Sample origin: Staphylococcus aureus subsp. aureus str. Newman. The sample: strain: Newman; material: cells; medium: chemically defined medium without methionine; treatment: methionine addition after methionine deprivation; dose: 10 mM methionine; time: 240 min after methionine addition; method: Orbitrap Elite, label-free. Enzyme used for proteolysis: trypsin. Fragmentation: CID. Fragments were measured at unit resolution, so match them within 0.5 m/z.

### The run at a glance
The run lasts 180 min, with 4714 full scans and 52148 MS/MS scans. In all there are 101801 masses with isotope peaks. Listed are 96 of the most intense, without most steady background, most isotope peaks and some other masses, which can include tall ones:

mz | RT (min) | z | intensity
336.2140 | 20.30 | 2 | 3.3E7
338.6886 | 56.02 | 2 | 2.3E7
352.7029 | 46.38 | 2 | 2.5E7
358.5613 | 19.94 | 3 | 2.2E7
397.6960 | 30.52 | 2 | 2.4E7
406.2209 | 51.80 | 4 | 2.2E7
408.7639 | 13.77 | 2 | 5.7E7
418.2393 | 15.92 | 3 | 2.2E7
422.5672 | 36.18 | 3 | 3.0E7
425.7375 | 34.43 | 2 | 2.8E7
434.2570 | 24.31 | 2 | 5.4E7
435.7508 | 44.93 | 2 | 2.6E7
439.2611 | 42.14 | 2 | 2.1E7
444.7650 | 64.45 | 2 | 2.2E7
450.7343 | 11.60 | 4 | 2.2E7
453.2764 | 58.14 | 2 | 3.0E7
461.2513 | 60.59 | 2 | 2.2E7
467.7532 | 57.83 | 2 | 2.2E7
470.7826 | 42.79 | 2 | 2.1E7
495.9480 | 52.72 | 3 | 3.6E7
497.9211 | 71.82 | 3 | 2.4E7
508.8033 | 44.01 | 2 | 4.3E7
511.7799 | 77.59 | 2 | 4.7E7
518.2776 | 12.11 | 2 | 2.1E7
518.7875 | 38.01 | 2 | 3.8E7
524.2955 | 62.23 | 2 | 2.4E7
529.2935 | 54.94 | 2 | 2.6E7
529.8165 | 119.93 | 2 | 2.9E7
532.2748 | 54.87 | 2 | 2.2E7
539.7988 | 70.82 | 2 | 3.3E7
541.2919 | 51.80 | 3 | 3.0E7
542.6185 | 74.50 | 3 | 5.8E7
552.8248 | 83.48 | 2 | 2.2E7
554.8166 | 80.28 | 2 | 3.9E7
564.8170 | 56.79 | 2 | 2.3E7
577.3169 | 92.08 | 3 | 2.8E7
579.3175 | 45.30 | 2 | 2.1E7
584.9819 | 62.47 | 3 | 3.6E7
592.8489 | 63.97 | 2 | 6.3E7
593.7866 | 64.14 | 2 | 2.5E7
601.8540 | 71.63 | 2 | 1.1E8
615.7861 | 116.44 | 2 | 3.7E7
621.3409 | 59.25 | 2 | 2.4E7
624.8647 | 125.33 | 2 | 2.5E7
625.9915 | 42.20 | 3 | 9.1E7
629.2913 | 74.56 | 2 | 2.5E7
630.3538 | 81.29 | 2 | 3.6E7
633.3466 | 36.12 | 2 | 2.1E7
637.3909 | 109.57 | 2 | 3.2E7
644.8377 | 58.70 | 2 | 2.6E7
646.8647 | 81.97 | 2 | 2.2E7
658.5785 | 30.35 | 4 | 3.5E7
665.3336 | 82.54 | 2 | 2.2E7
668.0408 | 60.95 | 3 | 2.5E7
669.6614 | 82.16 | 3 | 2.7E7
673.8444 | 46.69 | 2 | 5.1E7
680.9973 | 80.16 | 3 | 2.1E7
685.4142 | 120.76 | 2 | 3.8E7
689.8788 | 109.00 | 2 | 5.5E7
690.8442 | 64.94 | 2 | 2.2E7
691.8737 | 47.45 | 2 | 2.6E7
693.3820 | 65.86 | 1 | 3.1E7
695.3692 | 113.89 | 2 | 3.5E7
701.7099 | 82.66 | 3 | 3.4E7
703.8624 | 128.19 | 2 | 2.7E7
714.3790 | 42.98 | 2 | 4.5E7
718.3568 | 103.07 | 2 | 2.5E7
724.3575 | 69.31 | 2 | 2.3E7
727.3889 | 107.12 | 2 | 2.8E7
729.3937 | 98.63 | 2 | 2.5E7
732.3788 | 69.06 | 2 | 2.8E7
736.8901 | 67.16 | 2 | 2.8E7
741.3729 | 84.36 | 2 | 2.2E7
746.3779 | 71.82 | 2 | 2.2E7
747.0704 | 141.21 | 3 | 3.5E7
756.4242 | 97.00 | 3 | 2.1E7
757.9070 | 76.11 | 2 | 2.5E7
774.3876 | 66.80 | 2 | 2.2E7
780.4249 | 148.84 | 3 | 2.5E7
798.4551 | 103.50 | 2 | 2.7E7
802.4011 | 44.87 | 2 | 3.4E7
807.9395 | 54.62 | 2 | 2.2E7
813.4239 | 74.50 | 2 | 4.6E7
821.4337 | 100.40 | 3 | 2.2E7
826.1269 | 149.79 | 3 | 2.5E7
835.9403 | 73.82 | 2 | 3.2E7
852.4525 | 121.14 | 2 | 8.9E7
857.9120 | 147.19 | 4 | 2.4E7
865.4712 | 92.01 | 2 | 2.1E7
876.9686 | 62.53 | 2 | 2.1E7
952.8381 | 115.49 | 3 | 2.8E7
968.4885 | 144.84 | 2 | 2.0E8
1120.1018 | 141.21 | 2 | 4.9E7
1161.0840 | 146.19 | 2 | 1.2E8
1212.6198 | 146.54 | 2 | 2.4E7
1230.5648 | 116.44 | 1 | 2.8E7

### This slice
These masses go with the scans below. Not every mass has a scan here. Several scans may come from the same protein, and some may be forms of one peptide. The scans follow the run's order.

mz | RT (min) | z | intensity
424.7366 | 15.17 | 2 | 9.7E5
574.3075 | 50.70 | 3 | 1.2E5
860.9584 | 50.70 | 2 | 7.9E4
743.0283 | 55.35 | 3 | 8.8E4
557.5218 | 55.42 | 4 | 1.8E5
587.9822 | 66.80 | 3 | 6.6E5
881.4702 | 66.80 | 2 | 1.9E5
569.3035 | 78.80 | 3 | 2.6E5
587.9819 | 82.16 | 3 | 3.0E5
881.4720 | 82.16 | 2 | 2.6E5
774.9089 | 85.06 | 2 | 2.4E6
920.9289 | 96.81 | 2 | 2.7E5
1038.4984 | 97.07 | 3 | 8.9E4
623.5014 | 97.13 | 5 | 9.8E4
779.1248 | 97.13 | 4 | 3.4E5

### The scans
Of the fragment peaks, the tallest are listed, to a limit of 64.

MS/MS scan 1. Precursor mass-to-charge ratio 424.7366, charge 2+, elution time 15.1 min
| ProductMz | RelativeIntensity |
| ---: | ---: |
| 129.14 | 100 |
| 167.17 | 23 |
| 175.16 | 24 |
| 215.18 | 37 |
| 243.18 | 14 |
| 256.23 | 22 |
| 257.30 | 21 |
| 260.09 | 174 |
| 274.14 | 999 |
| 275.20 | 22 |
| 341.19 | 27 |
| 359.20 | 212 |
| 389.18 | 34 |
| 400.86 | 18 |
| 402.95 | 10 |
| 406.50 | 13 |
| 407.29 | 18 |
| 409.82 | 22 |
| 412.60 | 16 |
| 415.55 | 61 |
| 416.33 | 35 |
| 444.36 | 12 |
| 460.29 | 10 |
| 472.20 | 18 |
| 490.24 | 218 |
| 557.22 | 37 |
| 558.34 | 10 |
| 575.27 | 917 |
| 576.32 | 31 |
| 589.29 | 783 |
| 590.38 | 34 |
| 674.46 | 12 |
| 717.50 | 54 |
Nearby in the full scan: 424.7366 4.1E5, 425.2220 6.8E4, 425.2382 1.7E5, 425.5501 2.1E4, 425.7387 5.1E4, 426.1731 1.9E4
Match: MKVTDVR
Posterior probability: 0.99
Next best: none
Peak assignments: y1 175.16 | y2-H2O 256.23 | b2 260.09 | y2 274.14 | b3-H2O 341.19 | b3 359.20 | y3 389.18 | y4-H2O 472.20 | y4 490.24 | b5-H2O 557.22 | b5 575.27 | b5 M+1 576.32 | y5 589.29 | y5 M+1 590.38 | y6 717.50

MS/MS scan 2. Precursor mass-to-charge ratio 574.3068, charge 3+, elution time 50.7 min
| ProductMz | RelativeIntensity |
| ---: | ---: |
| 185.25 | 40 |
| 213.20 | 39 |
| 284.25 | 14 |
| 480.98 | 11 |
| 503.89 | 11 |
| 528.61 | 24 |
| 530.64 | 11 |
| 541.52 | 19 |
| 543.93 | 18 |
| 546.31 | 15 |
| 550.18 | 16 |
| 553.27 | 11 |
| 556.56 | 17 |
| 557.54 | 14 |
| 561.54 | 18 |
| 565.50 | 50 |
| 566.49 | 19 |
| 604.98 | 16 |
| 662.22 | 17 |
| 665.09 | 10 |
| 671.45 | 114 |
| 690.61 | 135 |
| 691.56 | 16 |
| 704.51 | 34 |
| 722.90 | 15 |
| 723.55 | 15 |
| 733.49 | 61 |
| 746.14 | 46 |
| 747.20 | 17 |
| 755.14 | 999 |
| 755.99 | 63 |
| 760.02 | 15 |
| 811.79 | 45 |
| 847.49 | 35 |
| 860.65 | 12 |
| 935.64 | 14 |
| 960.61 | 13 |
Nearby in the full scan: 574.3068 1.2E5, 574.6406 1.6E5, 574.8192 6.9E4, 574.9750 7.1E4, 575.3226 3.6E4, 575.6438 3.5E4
Match: VIEGNSGLFVAM[Oxidation]PSKR
Posterior probability: 0.90
Next best: none
Peak assignments: a2 185.25 | b2 213.20 | y13(2+) 690.61 | y14(2+) 755.14 | y15(2+) 811.79

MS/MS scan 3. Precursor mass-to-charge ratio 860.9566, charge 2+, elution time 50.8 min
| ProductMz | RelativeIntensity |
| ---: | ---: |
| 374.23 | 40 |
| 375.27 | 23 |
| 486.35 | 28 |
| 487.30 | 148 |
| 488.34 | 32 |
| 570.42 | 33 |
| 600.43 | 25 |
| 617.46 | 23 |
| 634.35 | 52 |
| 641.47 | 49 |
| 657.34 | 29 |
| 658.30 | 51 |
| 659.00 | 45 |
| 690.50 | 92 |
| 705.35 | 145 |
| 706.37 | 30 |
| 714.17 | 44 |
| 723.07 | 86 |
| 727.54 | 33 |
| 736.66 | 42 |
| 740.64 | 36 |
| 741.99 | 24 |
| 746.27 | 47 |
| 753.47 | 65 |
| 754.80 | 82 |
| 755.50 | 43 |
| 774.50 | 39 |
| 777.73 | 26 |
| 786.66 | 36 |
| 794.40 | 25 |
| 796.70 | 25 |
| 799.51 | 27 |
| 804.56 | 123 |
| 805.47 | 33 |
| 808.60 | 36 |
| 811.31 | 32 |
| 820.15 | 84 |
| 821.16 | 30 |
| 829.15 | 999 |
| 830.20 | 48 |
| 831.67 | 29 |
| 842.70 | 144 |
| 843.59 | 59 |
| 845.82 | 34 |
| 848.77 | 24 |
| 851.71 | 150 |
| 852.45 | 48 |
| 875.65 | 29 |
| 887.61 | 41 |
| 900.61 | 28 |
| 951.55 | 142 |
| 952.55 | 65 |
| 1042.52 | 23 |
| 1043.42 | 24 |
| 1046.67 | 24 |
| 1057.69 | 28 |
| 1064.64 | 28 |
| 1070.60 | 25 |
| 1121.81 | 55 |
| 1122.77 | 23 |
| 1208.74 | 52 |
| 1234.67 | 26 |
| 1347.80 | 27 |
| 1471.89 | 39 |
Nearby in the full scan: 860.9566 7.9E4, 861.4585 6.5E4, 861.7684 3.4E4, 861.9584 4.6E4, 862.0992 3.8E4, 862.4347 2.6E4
Match: VIEGNSGLFVAM[Oxidation]PSKR
Posterior probability: 0.99
Next best: none
Peak assignments: y4 487.30 | y4 M+1 488.34 | b6 600.43 | y5 634.35 | b7 657.34 | y13(2+) 690.50 | y6 705.35 | y6 M+1 706.37 | b8-NH3 753.47 | y14(2+) 754.80 | y7 804.56 | y7 M+1 805.47 | prec-H2O(2+) 851.71 | b9-NH3 900.61 | y8 951.55 | y8 M+1 952.55 | y9-H2O 1046.67 | y9 1064.64 | b11-NH3 1070.60 | y11 1208.74 | b12 1234.67

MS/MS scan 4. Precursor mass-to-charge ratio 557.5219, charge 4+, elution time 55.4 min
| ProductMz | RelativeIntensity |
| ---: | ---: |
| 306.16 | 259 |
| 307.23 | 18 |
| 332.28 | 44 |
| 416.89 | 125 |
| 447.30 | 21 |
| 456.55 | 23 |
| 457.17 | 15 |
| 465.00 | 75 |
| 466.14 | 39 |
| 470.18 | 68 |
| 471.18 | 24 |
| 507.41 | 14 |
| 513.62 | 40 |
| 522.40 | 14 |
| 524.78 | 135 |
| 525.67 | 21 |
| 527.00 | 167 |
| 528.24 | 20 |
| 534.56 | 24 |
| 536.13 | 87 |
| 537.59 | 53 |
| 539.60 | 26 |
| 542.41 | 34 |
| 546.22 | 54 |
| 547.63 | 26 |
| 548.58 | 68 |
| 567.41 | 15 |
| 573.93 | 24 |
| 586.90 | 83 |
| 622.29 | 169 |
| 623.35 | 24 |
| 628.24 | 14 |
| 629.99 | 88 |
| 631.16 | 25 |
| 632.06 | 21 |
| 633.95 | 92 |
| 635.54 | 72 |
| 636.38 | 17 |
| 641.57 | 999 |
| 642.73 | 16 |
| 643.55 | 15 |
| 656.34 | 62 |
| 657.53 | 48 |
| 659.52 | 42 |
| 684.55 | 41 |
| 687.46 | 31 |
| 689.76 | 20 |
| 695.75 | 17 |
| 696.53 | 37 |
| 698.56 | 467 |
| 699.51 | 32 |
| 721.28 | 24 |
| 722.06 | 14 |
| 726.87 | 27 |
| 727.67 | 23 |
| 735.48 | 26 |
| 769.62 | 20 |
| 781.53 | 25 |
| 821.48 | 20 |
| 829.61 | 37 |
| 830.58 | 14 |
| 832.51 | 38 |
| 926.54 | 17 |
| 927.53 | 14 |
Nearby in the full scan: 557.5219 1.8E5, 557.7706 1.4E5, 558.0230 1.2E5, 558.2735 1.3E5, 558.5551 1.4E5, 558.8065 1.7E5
Match: RTPDGEFRDIAHPINSDMR
Posterior probability: 0.99
Next best: none
Peak assignments: y2 306.16 | y7(2+) 416.89 | b4 470.18 | b4 M+1 471.18 | y13(3+) 524.78 | b14(3+) 536.13 | y15(3+) 586.90 | y5 622.29 | y5 M+1 623.35 | b11(2+) 629.99 | b17(3+) 641.57 | b6 656.34 | b12(2+) 698.56 | y6 735.48 | y7 832.51

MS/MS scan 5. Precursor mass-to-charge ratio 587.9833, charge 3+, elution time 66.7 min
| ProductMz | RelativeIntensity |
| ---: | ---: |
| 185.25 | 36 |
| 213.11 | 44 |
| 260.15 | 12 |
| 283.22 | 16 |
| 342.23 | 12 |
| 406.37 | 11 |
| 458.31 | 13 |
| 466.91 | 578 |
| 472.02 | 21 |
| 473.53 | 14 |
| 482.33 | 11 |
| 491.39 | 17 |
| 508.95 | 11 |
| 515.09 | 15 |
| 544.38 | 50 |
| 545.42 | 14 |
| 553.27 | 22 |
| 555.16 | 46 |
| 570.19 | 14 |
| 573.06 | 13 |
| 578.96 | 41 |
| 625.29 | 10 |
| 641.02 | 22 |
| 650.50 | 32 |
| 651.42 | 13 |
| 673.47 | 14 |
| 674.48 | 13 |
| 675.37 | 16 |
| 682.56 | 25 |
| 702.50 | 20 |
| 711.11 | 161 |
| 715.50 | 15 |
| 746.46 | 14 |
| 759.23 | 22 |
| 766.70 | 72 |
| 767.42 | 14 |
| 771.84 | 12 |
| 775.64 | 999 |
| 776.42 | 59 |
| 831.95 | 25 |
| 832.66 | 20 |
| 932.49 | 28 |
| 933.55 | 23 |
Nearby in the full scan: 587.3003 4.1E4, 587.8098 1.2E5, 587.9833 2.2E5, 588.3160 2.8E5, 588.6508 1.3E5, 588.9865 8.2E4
Relative to scan 2, this peptide measures about 41.03 Da heavier. Shared peaks include that scan's b2. Shifted by that mass, divided by the ion's charge: scan 2's y13(2+) to 711.11, y14(2+) to 775.64, y15(2+) to 831.95.
Match: VIEGNSGLFVAMPSK[Carbamidomethyl]R
Posterior probability: 0.60
Next best: VIEGNSGLFVAM[Carbamidomethyl]PSKR, 0.15; something else, 0.25
Peak assignments for the first candidate: a2 185.25 | b2 213.11 | y9(2+) 553.27 | y15(3+) 555.16 | y12(2+) 682.56 | y13(2+) 711.11 | y14(2+) 775.64 | y15(2+) 831.95

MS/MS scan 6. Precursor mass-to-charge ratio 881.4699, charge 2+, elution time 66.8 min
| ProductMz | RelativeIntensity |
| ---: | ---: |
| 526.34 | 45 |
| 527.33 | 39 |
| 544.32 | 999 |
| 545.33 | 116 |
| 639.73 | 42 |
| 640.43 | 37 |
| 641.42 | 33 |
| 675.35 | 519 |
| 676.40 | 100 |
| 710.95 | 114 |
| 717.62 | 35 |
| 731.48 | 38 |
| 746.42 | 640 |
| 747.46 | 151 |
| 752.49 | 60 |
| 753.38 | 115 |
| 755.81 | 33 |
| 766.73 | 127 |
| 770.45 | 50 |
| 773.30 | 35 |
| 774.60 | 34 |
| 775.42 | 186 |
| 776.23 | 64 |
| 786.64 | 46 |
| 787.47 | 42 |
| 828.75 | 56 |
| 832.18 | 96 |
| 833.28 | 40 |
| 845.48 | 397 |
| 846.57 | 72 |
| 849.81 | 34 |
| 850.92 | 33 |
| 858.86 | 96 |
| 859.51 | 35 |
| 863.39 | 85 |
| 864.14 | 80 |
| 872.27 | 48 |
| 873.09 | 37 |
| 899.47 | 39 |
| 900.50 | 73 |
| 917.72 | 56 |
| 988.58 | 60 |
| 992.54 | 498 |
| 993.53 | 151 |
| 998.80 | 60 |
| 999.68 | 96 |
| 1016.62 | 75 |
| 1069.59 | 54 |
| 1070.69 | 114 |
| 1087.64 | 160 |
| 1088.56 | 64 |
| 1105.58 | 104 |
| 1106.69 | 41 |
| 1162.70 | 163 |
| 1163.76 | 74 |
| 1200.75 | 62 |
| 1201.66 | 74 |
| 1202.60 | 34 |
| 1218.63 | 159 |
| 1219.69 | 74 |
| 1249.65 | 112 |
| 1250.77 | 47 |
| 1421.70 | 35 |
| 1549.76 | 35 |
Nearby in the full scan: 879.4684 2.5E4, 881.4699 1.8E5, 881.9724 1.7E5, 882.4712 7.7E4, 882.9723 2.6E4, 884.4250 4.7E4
Compared with scan 3, this peptide measures about 41.03 Da heavier. Shifted by that mass: that scan's y5 to 675.35, y6 to 746.42, y7 to 845.48, y8 to 992.54, y9 to 1105.58.
Match: VIEGNSGLFVAMPSK[Carbamidomethyl]R
Posterior probability: 0.70
Next best: something else, 0.30
Peak assignments: y4-H2O 526.34 | y4 544.32 | y4 M+1 545.33 | b7-NH3 640.43 | y5 675.35 | y5 M+1 676.40 | y13(2+) 710.95 | y6 746.42 | y6 M+1 747.46 | b8-H2O 752.49 | b8-NH3 753.38 | b8 770.45 | y14(2+) 775.42 | y15(2+) 832.18 | y7 845.48 | y7 M+1 846.57 | b9-H2O 899.47 | b9-NH3 900.50 | a10 988.58 | y8 992.54 | y8 M+1 993.53 | b10 1016.62 | b11-H2O 1069.59 | b11-NH3 1070.69 | b11 1087.64 | y9 1105.58 | y9 M+1 1106.69 | y10 1162.70 | y10 M+1 1163.76 | b12-H2O 1200.75 | b12-NH3 1201.66 | b12-NH3 M+1 1202.60 | b12 1218.63 | b12 M+1 1219.69 | y11 1249.65 | y11 M+1 1250.77 | y14 1549.76

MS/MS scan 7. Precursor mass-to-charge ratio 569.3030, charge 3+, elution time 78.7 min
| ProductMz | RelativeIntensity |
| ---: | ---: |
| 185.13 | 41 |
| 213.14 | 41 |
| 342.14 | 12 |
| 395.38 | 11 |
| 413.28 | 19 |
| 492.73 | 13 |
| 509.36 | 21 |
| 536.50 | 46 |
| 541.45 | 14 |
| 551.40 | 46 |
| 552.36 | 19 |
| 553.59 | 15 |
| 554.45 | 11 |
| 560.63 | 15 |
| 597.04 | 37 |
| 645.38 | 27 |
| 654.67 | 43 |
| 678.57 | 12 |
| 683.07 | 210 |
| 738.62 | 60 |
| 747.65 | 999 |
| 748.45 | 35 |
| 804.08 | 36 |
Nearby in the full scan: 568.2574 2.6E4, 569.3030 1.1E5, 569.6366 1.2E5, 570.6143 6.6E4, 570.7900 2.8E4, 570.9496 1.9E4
Compared with scan 2, this peptide measures about 15.01 Da lighter. Shared peaks include scan 2's b2. Moved by the same mass, divided by the ion's charge: scan 2's y13(2+) to 683.07, y14(2+) to 747.65, y15(2+) to 804.08.
Match: VIEGN[Deamidated]SGLFVAMPSKR
Posterior probability: 0.70
Next best: something else, 0.30
Peak assignments: a2 185.13 | b2 213.14 | b10(2+) 509.36 | y11(2+) 597.04 | y12-H2O(2+) 645.38 | y12(2+) 654.67 | y13(2+) 683.07 | y14(2+) 747.65 | y15(2+) 804.08

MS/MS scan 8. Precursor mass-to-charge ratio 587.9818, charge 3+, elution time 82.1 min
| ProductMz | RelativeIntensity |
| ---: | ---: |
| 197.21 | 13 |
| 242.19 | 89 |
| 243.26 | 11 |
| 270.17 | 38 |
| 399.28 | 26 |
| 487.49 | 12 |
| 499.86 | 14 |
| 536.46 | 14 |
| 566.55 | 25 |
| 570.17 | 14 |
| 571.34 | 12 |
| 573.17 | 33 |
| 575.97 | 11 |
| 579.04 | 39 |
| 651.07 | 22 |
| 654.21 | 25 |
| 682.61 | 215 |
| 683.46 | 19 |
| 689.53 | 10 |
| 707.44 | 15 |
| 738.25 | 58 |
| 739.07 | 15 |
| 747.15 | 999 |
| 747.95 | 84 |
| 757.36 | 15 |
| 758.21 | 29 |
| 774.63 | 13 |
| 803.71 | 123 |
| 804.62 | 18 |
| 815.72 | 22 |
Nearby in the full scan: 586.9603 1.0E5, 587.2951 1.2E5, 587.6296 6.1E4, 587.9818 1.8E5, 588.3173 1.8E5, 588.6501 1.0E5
Match: [Carbamidomethyl]-VIEGNSGLFVAMPSKR
Posterior probability: 0.35
Next best: something else, 0.65
Peak assignments: a2 242.19 | b2 270.17 | b3 399.28 | b11(2+) 573.17 | y12(2+) 654.21 | y13(2+) 682.61 | y14(2+) 747.15 | y15(2+) 803.71

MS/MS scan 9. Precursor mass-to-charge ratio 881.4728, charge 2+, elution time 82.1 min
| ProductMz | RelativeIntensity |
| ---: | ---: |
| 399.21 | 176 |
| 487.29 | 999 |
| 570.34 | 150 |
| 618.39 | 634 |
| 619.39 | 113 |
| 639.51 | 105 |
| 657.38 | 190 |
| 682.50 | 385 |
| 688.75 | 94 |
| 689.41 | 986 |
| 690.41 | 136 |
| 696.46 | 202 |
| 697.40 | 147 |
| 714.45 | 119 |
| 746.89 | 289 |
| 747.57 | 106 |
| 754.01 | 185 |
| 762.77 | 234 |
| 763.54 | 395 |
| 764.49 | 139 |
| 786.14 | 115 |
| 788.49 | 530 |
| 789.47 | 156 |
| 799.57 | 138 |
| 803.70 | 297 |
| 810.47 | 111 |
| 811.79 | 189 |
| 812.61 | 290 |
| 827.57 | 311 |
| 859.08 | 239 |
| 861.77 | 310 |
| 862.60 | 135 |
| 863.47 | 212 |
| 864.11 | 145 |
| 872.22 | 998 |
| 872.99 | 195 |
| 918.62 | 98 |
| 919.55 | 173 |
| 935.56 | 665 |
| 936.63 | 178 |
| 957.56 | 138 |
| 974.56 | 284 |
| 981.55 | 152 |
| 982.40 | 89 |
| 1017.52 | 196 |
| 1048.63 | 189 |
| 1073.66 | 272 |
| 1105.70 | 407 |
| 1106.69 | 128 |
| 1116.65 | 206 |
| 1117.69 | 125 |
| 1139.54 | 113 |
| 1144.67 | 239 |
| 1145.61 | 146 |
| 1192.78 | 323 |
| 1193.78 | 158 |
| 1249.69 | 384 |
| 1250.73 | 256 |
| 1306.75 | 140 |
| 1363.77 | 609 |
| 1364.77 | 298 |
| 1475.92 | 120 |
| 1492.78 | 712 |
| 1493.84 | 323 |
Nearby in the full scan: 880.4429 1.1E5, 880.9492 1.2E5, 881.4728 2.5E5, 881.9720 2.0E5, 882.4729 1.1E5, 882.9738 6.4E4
Match: [Carbamidomethyl]-VIEGNSGLFVAMPSKR
Posterior probability: 0.85
Next best: something else, 0.15
Peak assignments: b3 399.21 | y4 487.29 | b5 570.34 | y5 618.39 | y5 M+1 619.39 | b6 657.38 | y13(2+) 682.50 | y6 689.41 | y6 M+1 690.41 | b7-H2O 696.46 | b7 714.45 | y14(2+) 746.89 | y7 788.49 | y7 M+1 789.47 | y15(2+) 803.70 | b8-NH3 810.47 | b8 827.57 | prec-H2O(2+) 872.22 | y8 935.56 | y8 M+1 936.63 | b9-NH3 957.56 | b9 974.56 | y9 1048.63 | b10 1073.66 | y10 1105.70 | y10 M+1 1106.69 | a11 1116.65 | b11 1144.67 | b11 M+1 1145.61 | y11 1192.78 | y11 M+1 1193.78 | y12 1306.75 | y13 1363.77 | y13 M+1 1364.77 | y14 1492.78 | y14 M+1 1493.84

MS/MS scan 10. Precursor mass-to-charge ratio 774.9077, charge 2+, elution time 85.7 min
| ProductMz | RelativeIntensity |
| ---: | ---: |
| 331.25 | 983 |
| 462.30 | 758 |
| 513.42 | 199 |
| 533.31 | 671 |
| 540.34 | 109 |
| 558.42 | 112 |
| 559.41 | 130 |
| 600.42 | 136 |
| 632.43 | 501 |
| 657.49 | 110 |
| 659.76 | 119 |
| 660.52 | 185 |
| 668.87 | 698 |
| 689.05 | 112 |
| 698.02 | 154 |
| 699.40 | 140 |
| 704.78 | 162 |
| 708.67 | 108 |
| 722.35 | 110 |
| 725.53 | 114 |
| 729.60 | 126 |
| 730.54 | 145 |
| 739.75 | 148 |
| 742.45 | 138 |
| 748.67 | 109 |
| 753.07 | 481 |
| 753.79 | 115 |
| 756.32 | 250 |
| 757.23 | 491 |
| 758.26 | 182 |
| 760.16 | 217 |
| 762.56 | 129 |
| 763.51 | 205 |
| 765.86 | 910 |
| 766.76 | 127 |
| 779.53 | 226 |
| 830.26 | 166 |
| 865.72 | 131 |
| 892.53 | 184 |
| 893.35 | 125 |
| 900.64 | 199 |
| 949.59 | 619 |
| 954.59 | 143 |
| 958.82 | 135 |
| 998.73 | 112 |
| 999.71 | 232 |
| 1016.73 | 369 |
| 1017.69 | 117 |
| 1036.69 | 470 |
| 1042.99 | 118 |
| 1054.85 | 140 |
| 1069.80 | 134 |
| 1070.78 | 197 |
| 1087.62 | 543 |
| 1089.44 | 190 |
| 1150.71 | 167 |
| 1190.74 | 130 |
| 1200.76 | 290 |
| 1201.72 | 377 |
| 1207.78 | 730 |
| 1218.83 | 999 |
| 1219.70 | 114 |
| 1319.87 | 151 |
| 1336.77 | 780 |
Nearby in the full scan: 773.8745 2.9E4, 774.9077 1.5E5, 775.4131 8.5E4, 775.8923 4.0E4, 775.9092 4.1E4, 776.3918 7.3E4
Against scan 3, this peptide measures about 172.10 Da lighter. Shared peaks include that scan's b6 and b7. Shifted by that mass: scan 3's y5 to 462.30 (y4 here), y6 to 533.31 (y5 here), y7 to 632.43 (y6 here), y8 to 779.53 (y7 here), y9 to 892.53 (y8 here).
Match: VIEGNSGLFVAMPSK
Posterior probability: 0.99
Next best: none
Peak assignments: y3 331.25 | y4 462.30 | b5 513.42 | y5 533.31 | b6 600.42 | y6 632.43 | b7 657.49 | y13(2+) 668.87 | y14(2+) 725.53 | prec-H2O(2+) 765.86 | y7 779.53 | y8 892.53 | y8 M+1 893.35 | b9-NH3 900.64 | y9 949.59 | b10-H2O 998.73 | b10-NH3 999.71 | b10 1016.73 | b10 M+1 1017.69 | y10 1036.69 | b11 1087.62 | y11 1150.71 | y12-NH3 or a12 1190.74 | b12-H2O 1200.76 | b12-NH3 1201.72 | y12 1207.78 | b12 1218.83 | b12 M+1 1219.70 | y13 1336.77

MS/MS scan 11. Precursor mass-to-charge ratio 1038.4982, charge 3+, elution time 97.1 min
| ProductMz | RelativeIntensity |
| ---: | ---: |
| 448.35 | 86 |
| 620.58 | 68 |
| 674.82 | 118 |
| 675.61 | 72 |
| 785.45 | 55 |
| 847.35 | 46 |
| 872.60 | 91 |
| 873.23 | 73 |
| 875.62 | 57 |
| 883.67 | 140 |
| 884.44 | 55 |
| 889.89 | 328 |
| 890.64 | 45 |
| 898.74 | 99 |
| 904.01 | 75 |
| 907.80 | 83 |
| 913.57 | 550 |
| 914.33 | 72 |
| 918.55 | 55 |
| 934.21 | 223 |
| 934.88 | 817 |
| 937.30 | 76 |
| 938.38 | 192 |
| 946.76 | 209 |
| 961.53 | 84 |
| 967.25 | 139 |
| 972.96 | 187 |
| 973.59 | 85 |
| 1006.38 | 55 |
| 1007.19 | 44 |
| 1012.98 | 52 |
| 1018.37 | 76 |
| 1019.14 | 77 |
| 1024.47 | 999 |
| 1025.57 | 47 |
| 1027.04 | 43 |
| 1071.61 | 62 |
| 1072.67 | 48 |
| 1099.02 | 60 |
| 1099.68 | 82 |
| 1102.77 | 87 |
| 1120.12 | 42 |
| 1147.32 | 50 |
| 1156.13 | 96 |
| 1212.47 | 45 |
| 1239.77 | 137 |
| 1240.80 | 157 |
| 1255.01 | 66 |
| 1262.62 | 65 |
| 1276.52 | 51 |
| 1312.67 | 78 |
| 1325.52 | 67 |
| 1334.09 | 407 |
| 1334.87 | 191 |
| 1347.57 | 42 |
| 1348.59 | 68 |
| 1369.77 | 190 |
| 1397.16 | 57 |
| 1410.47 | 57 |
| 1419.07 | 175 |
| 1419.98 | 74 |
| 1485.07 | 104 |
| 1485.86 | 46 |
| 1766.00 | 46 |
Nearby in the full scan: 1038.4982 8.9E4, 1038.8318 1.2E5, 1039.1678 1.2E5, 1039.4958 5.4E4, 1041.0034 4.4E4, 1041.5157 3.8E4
Match: TPDGEFRDIAHPINSDMRQEIQDAVMK
Posterior probability: 0.90
Next best: none
Peak assignments: y4 448.35 | b11(2+) 620.58 | b7-H2O 785.45 | y22(3+) 872.60 | b16(2+) 883.67 | y15(2+) or b23(3+) 889.89 | a8 890.64 | b24(3+) 913.57 | b8 918.55 | y16(2+) 938.38 | y25(3+) 972.96 | b18(2+) 1027.04 | y19(2+) 1099.02 | b10 1102.77 | b21(2+) 1212.47 | b11 1239.77 | b22(2+) 1276.52 | b23(2+) 1334.09 | b25(2+) 1419.07 | b16 1766.00

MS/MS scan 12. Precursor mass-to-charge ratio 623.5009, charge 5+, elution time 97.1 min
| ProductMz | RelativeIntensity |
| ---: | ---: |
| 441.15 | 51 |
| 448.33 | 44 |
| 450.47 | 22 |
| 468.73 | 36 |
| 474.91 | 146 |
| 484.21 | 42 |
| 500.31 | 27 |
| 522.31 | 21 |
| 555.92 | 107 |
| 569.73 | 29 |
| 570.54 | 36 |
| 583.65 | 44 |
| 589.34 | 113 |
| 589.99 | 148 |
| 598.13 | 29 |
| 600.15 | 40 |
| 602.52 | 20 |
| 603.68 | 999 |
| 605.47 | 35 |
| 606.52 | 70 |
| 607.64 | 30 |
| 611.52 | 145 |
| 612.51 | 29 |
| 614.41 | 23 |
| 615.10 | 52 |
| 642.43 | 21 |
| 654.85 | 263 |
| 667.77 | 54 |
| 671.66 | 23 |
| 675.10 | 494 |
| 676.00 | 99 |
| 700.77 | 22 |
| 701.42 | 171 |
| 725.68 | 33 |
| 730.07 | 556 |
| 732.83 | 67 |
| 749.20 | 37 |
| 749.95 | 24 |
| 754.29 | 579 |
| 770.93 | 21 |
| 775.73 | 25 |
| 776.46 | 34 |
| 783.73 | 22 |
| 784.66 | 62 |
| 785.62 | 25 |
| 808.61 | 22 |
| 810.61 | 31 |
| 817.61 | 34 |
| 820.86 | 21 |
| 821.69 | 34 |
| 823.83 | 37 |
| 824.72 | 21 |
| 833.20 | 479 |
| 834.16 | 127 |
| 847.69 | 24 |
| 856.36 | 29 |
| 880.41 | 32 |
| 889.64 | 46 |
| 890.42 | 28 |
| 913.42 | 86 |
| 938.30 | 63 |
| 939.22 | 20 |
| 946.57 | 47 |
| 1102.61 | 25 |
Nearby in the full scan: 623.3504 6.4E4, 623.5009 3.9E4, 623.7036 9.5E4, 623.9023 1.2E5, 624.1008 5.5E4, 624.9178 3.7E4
Same neutral mass as scan 11, at another charge and at about the same time. The peaks in common include that scan's b10, b24(3+) and y4.
Match: TPDGEFRDIAHPINSDMRQEIQDAVMK
Posterior probability: 0.98
Next best: none
Peak assignments: y4 448.33 | b5 500.31 | y14(3+) 555.92 | b16(3+) 589.34 | b11-H2O(2+) 611.52 | y11(2+) 675.10 | y14(2+) 833.20 | b24(3+) 913.42 | b10 1102.61

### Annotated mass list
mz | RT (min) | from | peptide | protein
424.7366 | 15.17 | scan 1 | MKVTDVR | spoVG
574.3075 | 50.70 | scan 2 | VIEGNSGLFVAM[Oxidation]PSKR | spoVG
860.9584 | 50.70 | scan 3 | VIEGNSGLFVAM[Oxidation]PSKR | spoVG
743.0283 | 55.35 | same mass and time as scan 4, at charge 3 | RTPDGEFRDIAHPINSDMR | spoVG
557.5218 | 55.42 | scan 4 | RTPDGEFRDIAHPINSDMR | spoVG
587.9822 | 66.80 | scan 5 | VIEGNSGLFVAMPSK[Carbamidomethyl]R (uncertain) | spoVG, if the peptide is right
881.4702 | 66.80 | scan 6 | VIEGNSGLFVAMPSK[Carbamidomethyl]R (uncertain) | spoVG, if the peptide is right
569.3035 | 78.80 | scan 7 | VIEGN[Deamidated]SGLFVAMPSKR (uncertain) | spoVG, if the peptide is right
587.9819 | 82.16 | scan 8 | [Carbamidomethyl]-VIEGNSGLFVAMPSKR (only a guess) | spoVG, if the peptide is right
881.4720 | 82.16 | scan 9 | [Carbamidomethyl]-VIEGNSGLFVAMPSKR | spoVG
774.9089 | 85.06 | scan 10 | VIEGNSGLFVAMPSK | spoVG
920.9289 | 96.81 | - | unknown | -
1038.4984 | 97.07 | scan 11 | TPDGEFRDIAHPINSDMRQEIQDAVMK | spoVG
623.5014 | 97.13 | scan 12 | TPDGEFRDIAHPINSDMRQEIQDAVMK | spoVG
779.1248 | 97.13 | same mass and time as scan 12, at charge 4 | TPDGEFRDIAHPINSDMRQEIQDAVMK | spoVG

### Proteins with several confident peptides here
- Scans 1, 2, 3, 4, 9, 10, 11 and 12: 5 peptides of Putative septation protein SpoVG (spoVG, A6QEF1). These scans cover residues 1-7 and 36-78 of its 100 residues. Scans 5, 6, 7 and 8 may belong here too.